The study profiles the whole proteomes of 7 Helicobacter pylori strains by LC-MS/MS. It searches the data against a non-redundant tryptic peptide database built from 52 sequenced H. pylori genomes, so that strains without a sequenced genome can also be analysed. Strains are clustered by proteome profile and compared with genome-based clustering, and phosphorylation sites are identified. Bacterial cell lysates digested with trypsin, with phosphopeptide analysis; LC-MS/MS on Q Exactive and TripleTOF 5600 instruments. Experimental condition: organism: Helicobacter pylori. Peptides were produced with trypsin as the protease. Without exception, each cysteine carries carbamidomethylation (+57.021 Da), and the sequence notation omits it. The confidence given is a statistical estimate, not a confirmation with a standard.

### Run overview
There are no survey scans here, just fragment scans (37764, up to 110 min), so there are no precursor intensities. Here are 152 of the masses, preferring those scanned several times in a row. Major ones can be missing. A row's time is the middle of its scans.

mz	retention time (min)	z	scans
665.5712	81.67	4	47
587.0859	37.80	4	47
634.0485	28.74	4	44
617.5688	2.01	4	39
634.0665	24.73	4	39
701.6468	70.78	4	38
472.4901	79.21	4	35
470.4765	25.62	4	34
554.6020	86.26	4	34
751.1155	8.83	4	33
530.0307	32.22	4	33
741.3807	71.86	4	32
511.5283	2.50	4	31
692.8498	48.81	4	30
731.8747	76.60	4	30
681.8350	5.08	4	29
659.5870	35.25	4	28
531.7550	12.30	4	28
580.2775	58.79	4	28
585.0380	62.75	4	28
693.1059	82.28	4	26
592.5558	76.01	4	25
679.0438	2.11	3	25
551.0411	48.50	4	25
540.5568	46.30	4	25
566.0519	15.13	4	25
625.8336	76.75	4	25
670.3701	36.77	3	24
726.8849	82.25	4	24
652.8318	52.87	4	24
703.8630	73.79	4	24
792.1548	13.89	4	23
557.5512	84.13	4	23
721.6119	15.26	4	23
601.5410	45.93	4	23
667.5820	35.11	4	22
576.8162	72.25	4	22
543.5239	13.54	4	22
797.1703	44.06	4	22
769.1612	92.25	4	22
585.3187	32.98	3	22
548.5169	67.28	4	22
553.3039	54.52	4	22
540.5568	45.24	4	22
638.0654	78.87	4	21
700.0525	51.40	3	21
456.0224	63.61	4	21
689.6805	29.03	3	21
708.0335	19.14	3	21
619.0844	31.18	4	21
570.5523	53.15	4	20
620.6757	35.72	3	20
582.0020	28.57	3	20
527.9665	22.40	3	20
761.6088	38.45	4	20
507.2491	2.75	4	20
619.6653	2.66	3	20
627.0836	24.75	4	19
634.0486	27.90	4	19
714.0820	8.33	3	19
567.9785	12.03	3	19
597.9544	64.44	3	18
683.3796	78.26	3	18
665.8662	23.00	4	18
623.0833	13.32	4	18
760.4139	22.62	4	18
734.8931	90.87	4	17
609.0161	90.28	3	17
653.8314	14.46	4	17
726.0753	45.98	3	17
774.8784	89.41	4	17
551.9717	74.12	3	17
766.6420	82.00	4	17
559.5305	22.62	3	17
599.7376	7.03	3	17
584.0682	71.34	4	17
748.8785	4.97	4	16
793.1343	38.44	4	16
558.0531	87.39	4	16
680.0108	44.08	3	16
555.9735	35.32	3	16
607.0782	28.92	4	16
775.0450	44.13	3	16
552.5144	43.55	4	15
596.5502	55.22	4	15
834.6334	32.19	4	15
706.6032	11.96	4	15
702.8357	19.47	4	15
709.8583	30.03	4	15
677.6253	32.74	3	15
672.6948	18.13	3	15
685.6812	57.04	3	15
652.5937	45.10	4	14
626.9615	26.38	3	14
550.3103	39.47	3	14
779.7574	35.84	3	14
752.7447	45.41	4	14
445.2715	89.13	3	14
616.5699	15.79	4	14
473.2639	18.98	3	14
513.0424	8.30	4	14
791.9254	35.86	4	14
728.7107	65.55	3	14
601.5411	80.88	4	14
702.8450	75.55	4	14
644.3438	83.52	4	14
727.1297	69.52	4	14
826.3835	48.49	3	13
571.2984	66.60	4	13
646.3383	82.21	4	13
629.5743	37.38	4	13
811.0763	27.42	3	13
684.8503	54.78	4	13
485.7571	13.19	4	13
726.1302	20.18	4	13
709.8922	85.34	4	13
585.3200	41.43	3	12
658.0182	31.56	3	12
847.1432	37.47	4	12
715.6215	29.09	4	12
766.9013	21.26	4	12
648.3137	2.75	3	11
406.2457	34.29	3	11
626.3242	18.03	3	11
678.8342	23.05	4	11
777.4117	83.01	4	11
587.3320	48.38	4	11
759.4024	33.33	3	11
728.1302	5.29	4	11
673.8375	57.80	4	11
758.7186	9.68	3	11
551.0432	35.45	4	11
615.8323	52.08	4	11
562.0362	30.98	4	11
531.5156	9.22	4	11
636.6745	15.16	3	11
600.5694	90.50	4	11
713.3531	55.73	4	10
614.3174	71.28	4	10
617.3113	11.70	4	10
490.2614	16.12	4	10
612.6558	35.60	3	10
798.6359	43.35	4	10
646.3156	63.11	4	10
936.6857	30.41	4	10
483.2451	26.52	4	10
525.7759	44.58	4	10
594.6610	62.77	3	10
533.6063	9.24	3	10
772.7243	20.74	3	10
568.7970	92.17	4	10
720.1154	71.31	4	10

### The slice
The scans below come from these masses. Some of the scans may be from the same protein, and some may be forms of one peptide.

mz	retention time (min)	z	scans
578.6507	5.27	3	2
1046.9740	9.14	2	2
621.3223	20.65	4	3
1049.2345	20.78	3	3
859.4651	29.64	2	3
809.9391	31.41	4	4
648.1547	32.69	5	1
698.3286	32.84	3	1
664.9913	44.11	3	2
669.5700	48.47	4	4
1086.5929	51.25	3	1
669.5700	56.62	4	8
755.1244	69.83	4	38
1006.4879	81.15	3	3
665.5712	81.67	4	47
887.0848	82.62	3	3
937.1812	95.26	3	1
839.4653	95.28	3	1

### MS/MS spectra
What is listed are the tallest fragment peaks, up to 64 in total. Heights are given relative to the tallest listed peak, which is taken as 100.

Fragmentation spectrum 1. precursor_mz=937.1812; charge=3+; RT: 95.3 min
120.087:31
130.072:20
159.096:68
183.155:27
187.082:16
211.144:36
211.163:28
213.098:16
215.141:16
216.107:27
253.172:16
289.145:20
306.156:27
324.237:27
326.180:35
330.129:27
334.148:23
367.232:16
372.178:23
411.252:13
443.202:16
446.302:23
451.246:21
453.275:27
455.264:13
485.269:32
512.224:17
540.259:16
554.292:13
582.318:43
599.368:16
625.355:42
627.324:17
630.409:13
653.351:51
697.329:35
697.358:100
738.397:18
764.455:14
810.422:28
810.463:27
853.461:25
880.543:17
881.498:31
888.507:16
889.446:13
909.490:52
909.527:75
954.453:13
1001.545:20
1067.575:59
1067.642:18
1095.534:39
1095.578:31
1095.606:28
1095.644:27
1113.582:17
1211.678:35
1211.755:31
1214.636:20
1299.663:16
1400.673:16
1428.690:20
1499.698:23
Peak assignments:
| m/z | ion |
|---|---|
| 446.302 | y4 |
| 630.409 | y6 |
| 888.507 | y8 |
| 1211.755 | y11 |
| 697.358 | b6 |
| 810.463 | b7 |
| 909.527 | b8 |
| 455.264 | b8^2 |
| 1095.606 | b9 |
| 1299.663 | b11 |
| 215.141 | y4-NH3^2 |
Sequence: SQLRPDIVWFGEAVPLLEEAISLVK - strong

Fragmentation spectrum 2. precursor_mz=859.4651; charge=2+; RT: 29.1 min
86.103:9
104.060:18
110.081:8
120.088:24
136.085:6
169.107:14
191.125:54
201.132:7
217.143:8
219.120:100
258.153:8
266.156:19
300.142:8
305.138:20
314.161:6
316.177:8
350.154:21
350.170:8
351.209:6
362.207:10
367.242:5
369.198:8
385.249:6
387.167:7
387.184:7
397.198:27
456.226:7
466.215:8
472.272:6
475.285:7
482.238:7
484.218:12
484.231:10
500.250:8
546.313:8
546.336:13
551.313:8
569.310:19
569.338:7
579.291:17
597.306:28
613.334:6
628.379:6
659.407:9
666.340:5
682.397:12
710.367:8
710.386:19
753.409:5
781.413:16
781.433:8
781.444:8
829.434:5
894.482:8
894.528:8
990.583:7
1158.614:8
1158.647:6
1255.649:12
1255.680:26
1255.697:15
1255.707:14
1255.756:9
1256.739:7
Peak assignments:
| m/z | ion |
|---|---|
| 362.207 | y3 |
| 475.285 | y4 |
| 659.407 | y6 |
| 990.583 | y9 |
| 1158.647 | y11 |
| 1255.707 | y12 |
| 350.154 | b3 |
| 710.367 | b7-H2O |
Sequence: AFMLPPAMSLIALSQK - strong

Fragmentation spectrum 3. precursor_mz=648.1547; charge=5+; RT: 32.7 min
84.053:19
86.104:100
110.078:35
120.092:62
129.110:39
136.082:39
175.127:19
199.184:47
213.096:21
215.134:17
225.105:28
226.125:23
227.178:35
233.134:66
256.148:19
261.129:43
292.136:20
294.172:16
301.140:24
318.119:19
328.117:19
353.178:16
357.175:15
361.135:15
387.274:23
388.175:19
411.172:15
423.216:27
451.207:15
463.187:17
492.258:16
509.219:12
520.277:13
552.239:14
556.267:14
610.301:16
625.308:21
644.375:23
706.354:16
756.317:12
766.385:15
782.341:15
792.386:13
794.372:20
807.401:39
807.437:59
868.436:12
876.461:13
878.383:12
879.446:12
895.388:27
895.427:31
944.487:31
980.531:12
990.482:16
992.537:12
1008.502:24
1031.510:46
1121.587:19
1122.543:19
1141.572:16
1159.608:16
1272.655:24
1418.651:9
Peak assignments:
| m/z | ion |
|---|---|
| 387.274 | y3 |
| 644.375 | y5 |
| 807.437 | y6 |
| 944.487 | y7 |
| 1031.510 | y8 |
| 1159.608 | y9 |
| 1272.655 | y10 |
| 227.178 | b2 |
| 992.537 | b10 |
| 1121.587 | b11 |
| 1141.572 | y9-H2O |
| 876.461 | b9-NH3 |
| 199.184 | a2 |
| 357.175 | int(QEV) |
Sequence: ILLTGNSHGVELPLIFPYIQSHYQEVLR - strong

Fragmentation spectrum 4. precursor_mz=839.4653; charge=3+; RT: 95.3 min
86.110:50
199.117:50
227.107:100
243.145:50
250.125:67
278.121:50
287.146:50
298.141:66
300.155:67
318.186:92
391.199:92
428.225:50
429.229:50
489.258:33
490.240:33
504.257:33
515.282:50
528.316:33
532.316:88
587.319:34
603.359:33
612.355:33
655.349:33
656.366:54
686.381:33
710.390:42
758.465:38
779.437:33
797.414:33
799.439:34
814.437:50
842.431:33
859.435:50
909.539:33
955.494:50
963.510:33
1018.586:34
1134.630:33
Peak assignments:
| m/z | ion |
|---|---|
| 758.465 | y7 |
| 1134.630 | y10 |
| 655.349 | b5 |
| 859.435 | b7 |
| 515.282 | y5-NH3 |
| 955.494 | b8-NH3 |
Sequence: WLLNQGFLPEAIVNYLITIGNK - weak

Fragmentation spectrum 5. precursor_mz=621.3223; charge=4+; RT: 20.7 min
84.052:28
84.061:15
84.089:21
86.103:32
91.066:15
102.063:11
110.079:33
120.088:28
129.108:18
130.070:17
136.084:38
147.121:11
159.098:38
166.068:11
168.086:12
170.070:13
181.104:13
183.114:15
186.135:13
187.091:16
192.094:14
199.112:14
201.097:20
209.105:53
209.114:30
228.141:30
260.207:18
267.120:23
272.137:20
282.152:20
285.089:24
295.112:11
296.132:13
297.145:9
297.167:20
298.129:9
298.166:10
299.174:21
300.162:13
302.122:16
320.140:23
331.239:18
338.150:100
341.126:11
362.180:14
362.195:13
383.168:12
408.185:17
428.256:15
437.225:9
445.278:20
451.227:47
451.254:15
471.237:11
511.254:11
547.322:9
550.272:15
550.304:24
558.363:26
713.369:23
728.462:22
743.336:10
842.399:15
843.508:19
Peak assignments:
| m/z | ion |
|---|---|
| 331.239 | y3 |
| 445.278 | y4 |
| 558.363 | y5 |
| 728.462 | y7 |
| 843.508 | y8 |
| 209.105 | b2 |
| 338.150 | b3 |
| 451.227 | b4 |
| 550.304 | b5 |
| 713.369 | b6 |
| 842.399 | b7 |
| 428.256 | y4-NH3 |
| 320.140 | b3-H2O |
| 299.174 | int(AQV) |
| 511.254 | int(PAQVD) |
Sequence: AHELVYEWDTPAQVDGILNALK - very strong

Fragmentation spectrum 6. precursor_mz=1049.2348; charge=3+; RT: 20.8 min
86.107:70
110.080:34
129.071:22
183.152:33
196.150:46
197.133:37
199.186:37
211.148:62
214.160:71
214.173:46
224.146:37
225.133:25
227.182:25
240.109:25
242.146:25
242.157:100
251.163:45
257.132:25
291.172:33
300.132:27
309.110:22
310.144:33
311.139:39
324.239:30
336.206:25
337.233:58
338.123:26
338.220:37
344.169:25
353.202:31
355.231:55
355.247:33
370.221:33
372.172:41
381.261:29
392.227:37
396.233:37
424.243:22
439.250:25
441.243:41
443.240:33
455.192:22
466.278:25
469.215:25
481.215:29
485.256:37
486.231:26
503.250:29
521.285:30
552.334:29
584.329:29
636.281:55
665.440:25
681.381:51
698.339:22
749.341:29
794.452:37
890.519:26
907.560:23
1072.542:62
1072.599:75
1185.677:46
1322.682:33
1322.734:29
Peak assignments:
| m/z | ion |
|---|---|
| 291.172 | y3 |
| 636.281 | y6 |
| 1072.599 | y10 |
| 1185.677 | y11 |
| 1322.734 | y12 |
| 242.146 | b2 |
| 355.231 | b3 |
| 503.250 | y5-H2O |
| 584.329 | y11-H2O^2 |
Sequence: QILIQQALGSNNPIVYAHLPIILDETSGK - strong

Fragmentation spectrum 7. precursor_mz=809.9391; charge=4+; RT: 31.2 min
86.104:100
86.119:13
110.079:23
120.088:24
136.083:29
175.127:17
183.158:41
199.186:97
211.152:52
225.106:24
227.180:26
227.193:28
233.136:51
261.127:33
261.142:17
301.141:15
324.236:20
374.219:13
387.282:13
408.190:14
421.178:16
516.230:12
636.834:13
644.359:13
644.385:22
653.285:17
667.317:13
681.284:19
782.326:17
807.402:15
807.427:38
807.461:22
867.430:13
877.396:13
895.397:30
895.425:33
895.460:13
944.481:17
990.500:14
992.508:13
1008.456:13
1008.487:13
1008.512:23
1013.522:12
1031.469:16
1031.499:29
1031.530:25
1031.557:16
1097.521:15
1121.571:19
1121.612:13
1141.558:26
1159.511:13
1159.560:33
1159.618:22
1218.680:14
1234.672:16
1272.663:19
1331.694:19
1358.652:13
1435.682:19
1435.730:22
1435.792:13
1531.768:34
The same neutral mass as scan 3, in a different charge state, but 2 min earlier. The peaks in common include scan 3's b2, b11, y5, y6, y7, y8 and y10.
Peak assignments:
| m/z | ion |
|---|---|
| 644.385 | y5 |
| 807.427 | y6 |
| 944.481 | y7 |
| 1031.530 | y8 |
| 1272.663 | y10 |
| 636.834 | y10^2 |
| 1435.730 | y11 |
| 227.180 | b2 |
| 1121.612 | b11 |
| 1234.672 | b12 |
| 1013.522 | y8-H2O |
| 1141.558 | y9-H2O |
Sequence: ILLTGNSHGVELPLIFPYIQSHYQEVLR - strong

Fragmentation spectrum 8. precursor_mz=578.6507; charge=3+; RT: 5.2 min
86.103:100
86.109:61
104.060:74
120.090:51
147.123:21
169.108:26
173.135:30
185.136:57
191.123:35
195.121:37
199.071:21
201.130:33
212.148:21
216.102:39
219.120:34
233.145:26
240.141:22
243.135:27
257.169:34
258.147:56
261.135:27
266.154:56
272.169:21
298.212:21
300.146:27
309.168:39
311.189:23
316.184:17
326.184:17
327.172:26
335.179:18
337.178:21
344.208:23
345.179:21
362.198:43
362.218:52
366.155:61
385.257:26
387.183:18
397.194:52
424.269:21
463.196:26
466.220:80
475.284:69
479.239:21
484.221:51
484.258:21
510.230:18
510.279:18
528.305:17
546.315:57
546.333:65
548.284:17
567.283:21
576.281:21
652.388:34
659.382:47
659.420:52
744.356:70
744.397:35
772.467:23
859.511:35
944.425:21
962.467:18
Relative to scan 2, the neutral mass is about 16.01 Da heavier. The peaks in common include that scan's y3, y4 and y6.
Peak assignments:
| m/z | ion |
|---|---|
| 362.198 | y3 |
| 475.284 | y4 |
| 546.333 | y5 |
| 659.420 | y6 |
| 859.511 | y8 |
| 366.155 | b3 |
| 479.239 | b4 |
| 576.281 | b5 |
| 258.147 | y2-NH3 |
| 345.179 | y3-NH3 |
| 528.305 | y5-H2O |
| 944.425 | b9-H2O |
| 298.212 | int(LIA) |
| 397.194 | int(PPAM) |
| 484.221 | int(PPAMS) |
Sequence: AFM[Oxidation]LPPAMSLIALSQK - very strong

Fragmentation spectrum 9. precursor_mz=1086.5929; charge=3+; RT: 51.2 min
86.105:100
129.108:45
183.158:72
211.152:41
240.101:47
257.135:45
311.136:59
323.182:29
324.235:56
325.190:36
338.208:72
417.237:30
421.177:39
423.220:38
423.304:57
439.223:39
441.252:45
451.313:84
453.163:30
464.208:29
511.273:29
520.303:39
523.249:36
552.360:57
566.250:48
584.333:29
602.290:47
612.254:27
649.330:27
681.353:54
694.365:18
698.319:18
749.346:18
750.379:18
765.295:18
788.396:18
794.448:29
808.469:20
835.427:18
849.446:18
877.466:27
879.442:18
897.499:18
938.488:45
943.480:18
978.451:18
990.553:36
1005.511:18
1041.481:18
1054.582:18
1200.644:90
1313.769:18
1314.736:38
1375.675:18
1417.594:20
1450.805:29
Peak assignments:
| m/z | ion |
|---|---|
| 520.303 | y5 |
| 877.466 | y8 |
| 990.553 | y9 |
| 1313.769 | y12 |
| 1450.805 | y13 |
| 1054.582 | y19^2 |
| 338.208 | b3 |
Sequence: [Gln->pyro-Glu]-QILIQEALGSNNPIVYAHLPIILDETSGKK - weak

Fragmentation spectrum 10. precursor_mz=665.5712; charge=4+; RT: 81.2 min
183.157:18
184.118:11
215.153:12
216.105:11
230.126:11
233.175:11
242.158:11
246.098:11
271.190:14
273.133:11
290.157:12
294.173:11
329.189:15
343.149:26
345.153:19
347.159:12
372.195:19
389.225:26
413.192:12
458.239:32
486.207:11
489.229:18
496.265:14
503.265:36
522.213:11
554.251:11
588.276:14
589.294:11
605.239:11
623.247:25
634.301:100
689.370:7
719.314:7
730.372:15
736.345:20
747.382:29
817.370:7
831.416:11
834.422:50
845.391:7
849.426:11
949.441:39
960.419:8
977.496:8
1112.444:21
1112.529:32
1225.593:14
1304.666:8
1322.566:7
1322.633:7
Peak assignments:
| m/z | ion |
|---|---|
| 503.265 | y4 |
| 634.301 | y5 |
| 747.382 | y6 |
| 834.422 | y7 |
| 949.441 | y8 |
| 1112.529 | y9 |
| 1225.593 | y10 |
| 1322.633 | y11 |
| 329.189 | b3 |
| 736.345 | b6 |
| 849.426 | b7 |
| 977.496 | b8 |
| 372.195 | y3-NH3 |
| 730.372 | y6-NH3 |
| 719.314 | b6-NH3 |
| 831.416 | b7-H2O |
Sequence: ITNEMFIQMTQPIYDSLMNVDR - moderate; else ITNEMFIQMTKPIYDSLMNVDR - very weak

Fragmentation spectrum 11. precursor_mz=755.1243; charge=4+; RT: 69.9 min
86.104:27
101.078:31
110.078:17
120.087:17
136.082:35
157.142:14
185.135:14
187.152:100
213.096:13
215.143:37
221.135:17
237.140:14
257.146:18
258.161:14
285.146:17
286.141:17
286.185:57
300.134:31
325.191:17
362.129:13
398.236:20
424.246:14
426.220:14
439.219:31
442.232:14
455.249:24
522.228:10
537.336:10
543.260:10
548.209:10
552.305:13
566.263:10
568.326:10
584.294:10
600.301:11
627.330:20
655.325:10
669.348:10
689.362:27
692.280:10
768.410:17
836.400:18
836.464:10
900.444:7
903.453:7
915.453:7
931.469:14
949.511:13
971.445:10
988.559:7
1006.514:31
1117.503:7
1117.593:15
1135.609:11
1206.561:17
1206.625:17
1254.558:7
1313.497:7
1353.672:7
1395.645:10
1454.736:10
Peak assignments:
| m/z | ion |
|---|---|
| 439.219 | y3 |
| 552.305 | y4 |
| 689.362 | y5 |
| 949.511 | y7 |
| 1206.625 | y10 |
| 1353.672 | y11 |
| 1454.736 | y12 |
| 215.143 | b2 |
| 537.336 | b6-H2O |
Sequence: TIALVGLGDQDTYSETFAEGIFHIYEK - strong

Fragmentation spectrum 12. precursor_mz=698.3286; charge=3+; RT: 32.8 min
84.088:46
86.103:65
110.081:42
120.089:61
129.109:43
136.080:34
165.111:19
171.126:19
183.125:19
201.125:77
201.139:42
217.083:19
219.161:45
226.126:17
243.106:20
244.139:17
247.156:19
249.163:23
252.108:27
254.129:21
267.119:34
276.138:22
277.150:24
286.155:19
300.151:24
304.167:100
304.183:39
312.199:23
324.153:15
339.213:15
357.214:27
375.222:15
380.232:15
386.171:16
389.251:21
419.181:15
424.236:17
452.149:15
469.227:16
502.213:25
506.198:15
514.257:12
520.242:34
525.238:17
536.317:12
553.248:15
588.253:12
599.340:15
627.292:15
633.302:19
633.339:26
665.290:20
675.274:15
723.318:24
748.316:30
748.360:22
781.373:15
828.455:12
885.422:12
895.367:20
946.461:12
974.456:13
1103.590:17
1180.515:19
Peak assignments:
| m/z | ion |
|---|---|
| 419.181 | y3 |
| 520.242 | y4 |
| 748.360 | y6 |
| 553.248 | y9^2 |
| 675.274 | y11^2 |
| 304.167 | b3 |
| 252.108 | y4-NH3^2 |
| 286.155 | b3-H2O |
Sequence: FVGLVIDEDNQDDLTDER - strong

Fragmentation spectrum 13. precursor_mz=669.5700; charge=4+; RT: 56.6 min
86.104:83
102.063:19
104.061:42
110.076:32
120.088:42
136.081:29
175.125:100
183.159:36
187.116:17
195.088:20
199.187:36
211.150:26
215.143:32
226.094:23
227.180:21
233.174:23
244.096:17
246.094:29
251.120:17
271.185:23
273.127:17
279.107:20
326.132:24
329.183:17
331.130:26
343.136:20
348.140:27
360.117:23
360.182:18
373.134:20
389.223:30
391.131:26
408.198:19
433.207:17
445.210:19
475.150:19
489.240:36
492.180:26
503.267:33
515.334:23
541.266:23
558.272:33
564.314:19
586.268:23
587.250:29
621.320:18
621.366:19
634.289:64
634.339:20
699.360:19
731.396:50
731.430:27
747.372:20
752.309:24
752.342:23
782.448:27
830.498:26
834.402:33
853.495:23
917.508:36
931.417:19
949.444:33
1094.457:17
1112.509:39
Peak assignments:
| m/z | ion |
|---|---|
| 503.267 | y4 |
| 634.289 | y5 |
| 747.372 | y6 |
| 834.402 | y7 |
| 949.444 | y8 |
| 1112.509 | y9 |
| 215.143 | b2 |
| 329.183 | b3 |
| 752.342 | b6 |
| 931.417 | y8-H2O |
| 541.266 | b5-CH4SO |
| 587.250 | b5-H2O |
Sequence: ITNEM[Oxidation]FIQMTQPIYDSLMNVDR - moderate; else ITNEM[Oxidation]FIQMTKPIYDSLMNVDR - very weak

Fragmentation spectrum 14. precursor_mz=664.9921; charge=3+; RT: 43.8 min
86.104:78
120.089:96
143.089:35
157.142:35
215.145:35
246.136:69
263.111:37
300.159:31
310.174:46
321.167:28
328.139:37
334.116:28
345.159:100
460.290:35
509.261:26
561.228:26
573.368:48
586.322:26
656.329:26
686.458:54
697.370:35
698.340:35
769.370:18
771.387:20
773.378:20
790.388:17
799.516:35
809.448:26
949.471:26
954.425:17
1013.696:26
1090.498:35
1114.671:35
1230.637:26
Peak assignments:
| m/z | ion |
|---|---|
| 310.174 | y2 |
| 656.329 | y5 |
| 1090.498 | y9 |
| 345.159 | b3 |
| 790.388 | b7 |
Sequence: CLALFNALTSMDFQAYK - strong

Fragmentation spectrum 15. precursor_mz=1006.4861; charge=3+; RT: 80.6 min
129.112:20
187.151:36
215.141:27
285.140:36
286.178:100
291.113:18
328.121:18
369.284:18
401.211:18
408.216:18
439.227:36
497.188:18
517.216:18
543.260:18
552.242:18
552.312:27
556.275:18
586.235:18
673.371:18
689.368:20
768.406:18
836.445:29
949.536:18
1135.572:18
Same neutral mass as scan 11, at another charge, but 11 min later. Recurring here: that scan's b2, y3, y4 and y5.
Peak assignments:
| m/z | ion |
|---|---|
| 439.227 | y3 |
| 552.312 | y4 |
| 689.368 | y5 |
| 836.445 | y6 |
| 949.536 | y7 |
| 1135.572 | y9 |
| 215.141 | b2 |
| 286.178 | b3 |
| 285.140 | int(FH) |
| 543.260 | int(HIYE) |
Sequence: TIALVGLGDQDTYSETFAEGIFHIYEK - strong

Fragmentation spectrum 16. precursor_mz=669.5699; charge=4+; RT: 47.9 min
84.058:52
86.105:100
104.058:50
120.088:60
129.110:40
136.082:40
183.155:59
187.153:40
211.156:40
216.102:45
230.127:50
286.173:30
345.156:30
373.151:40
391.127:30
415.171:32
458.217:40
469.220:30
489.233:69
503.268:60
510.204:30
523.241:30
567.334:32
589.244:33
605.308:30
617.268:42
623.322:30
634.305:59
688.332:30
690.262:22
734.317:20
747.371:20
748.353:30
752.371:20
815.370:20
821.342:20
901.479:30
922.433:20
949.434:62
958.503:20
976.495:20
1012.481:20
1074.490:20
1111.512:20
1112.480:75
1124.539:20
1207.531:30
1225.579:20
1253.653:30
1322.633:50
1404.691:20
Peak assignments:
| m/z | ion |
|---|---|
| 634.305 | y5 |
| 747.371 | y6 |
| 949.434 | y8 |
| 1112.480 | y9 |
| 1322.633 | y11 |
| 458.217 | b4 |
| 1225.579 | b10 |
| 617.268 | y5-NH3 |
| 1207.531 | b10-H2O |
Sequence: ITNEMFIQM[Oxidation]TQPIYDSLMNVDR - weak; else ITNEM[Oxidation]FIQMTQPIYDSLMNVDR - very weak

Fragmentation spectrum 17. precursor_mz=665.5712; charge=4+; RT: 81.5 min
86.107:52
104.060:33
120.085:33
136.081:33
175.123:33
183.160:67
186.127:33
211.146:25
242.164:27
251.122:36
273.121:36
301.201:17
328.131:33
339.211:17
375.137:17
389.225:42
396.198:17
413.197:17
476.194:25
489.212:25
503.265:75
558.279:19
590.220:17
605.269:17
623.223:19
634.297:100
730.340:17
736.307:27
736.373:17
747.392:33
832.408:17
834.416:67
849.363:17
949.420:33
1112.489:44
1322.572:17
Peak assignments:
| m/z | ion |
|---|---|
| 175.123 | y1 |
| 389.225 | y3 |
| 503.265 | y4 |
| 634.297 | y5 |
| 747.392 | y6 |
| 834.416 | y7 |
| 605.269 | b5 |
| 273.121 | y2-NH3 |
| 120.085 | F immonium |
Sequence: ITNEM[Oxidation]FIQMTQPIFDSLMNVDR - very weak; else ITNEMFIQMTQPIYDSLMNVDR - very weak; else ITNEM[Oxidation]FIQMTKPIFDSLMNVDR - very weak

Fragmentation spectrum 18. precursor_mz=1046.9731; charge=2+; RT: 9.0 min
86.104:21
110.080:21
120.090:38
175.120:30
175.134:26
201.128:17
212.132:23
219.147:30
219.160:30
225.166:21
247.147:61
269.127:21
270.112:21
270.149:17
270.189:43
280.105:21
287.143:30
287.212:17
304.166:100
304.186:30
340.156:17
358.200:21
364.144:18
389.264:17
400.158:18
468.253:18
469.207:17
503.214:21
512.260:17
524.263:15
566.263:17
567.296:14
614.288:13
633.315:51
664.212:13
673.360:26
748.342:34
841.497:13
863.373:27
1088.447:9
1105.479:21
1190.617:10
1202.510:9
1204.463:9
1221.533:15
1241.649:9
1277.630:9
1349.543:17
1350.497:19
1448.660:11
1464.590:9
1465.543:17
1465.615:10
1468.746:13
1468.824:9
Peak assignments:
| m/z | ion |
|---|---|
| 175.120 | y1 |
| 633.315 | y5 |
| 748.342 | y6 |
| 863.373 | y7 |
| 1105.479 | y9 |
| 1349.543 | y11 |
| 1464.590 | y12 |
| 247.147 | b2 |
| 304.166 | b3 |
| 503.214 | y4-NH3 |
| 1088.447 | y9-NH3 |
| 1202.510 | y10-H2O |
| 219.147 | a2 |
Sequence: FVGLVIDEDNQDDLTDER - very strong

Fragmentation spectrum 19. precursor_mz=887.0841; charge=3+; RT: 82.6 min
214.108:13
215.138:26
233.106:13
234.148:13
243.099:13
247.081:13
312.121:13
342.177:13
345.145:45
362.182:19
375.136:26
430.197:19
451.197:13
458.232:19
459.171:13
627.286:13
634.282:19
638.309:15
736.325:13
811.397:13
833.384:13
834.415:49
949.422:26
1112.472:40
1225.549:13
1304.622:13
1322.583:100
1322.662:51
Peak assignments:
| m/z | ion |
|---|---|
| 834.415 | y7 |
| 949.422 | y8 |
| 1322.662 | y11 |
| 215.138 | b2 |
| 458.232 | b4 |
| 736.325 | b6 |
| 1304.622 | y11-H2O |
| 833.384 | y14-NH3^2 |
Sequence: ITNEMFIQMTQPIYDSLMNVDR - weak; else ITNEMFIQM[Oxidation]TQPIFDSLMNVDR - very weak

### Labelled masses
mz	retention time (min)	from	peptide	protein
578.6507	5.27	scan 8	AFM[Oxidation]LPPAMSLIALSQK	Alanine--glyoxylate aminotransferase family protein (A0AAE7TSC4)
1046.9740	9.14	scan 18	FVGLVIDEDNQDDLTDER	fldA
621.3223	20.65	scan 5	AHELVYEWDTPAQVDGILNALK	Alanine--glyoxylate aminotransferase family protein (A0AAE7TSC4)
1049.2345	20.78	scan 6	QILIQQALGSNNPIVYAHLPIILDETSGK	a variant or close relative of gltX
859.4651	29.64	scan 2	AFMLPPAMSLIALSQK	Alanine--glyoxylate aminotransferase family protein (A0AAE7TSC4)
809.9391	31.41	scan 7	ILLTGNSHGVELPLIFPYIQSHYQEVLR	gltX
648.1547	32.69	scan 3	ILLTGNSHGVELPLIFPYIQSHYQEVLR	gltX
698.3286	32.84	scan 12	FVGLVIDEDNQDDLTDER	fldA
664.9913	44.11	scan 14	CLALFNALTSMDFQAYK	a variant or close relative of gltX
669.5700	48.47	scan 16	ITNEMFIQM[Oxidation]TQPIYDSLMNVDR (site uncertain)	Tumor necrosis factor alpha-inducing protein (A0A2J9KJH0)
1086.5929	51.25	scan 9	[Gln->pyro-Glu]-QILIQEALGSNNPIVYAHLPIILDETSGKK (uncertain)	a variant or close relative of gltX, if the peptide is right
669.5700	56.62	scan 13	ITNEM[Oxidation]FIQMTQPIYDSLMNVDR (uncertain)	Tumor necrosis factor alpha-inducing protein (A0A2J9KJH0), if the peptide is right
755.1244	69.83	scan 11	TIALVGLGDQDTYSETFAEGIFHIYEK	a variant or close relative of fldA
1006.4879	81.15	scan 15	TIALVGLGDQDTYSETFAEGIFHIYEK	a variant or close relative of fldA
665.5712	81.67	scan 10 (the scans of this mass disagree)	ITNEMFIQMTQPIYDSLMNVDR (uncertain)	Tumor necrosis factor alpha-inducing protein (A0A2J9KJH0), if the peptide is right
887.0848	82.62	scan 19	ITNEMFIQMTQPIYDSLMNVDR (uncertain)	Tumor necrosis factor alpha-inducing protein (A0A2J9KJH0), if the peptide is right
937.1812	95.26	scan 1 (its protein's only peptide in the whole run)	SQLRPDIVWFGEAVPLLEEAISLVK	a variant or close relative of cobB (rests on one peptide)
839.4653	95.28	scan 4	WLLNQGFLPEAIVNYLITIGNK (uncertain)	gltX, if the peptide is right

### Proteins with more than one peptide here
- Scans 2, 5 and 8: 2 peptides of Alanine--glyoxylate aminotransferase family protein (HG562_03265, A0AAE7TSC4). These scans cover residues 97-118 and 185-200 of its 369 residues.
- Scans 3, 6, 7 and 14: 3 peptides of Glutamate--tRNA ligase (gltX, A0A7K1P351) or of its close relatives. Scans 4 and 9 may belong here too.
- Scans 11, 12, 15 and 18: 2 peptides of Flavodoxin (fldA, Q9ZK53) or of its close relatives.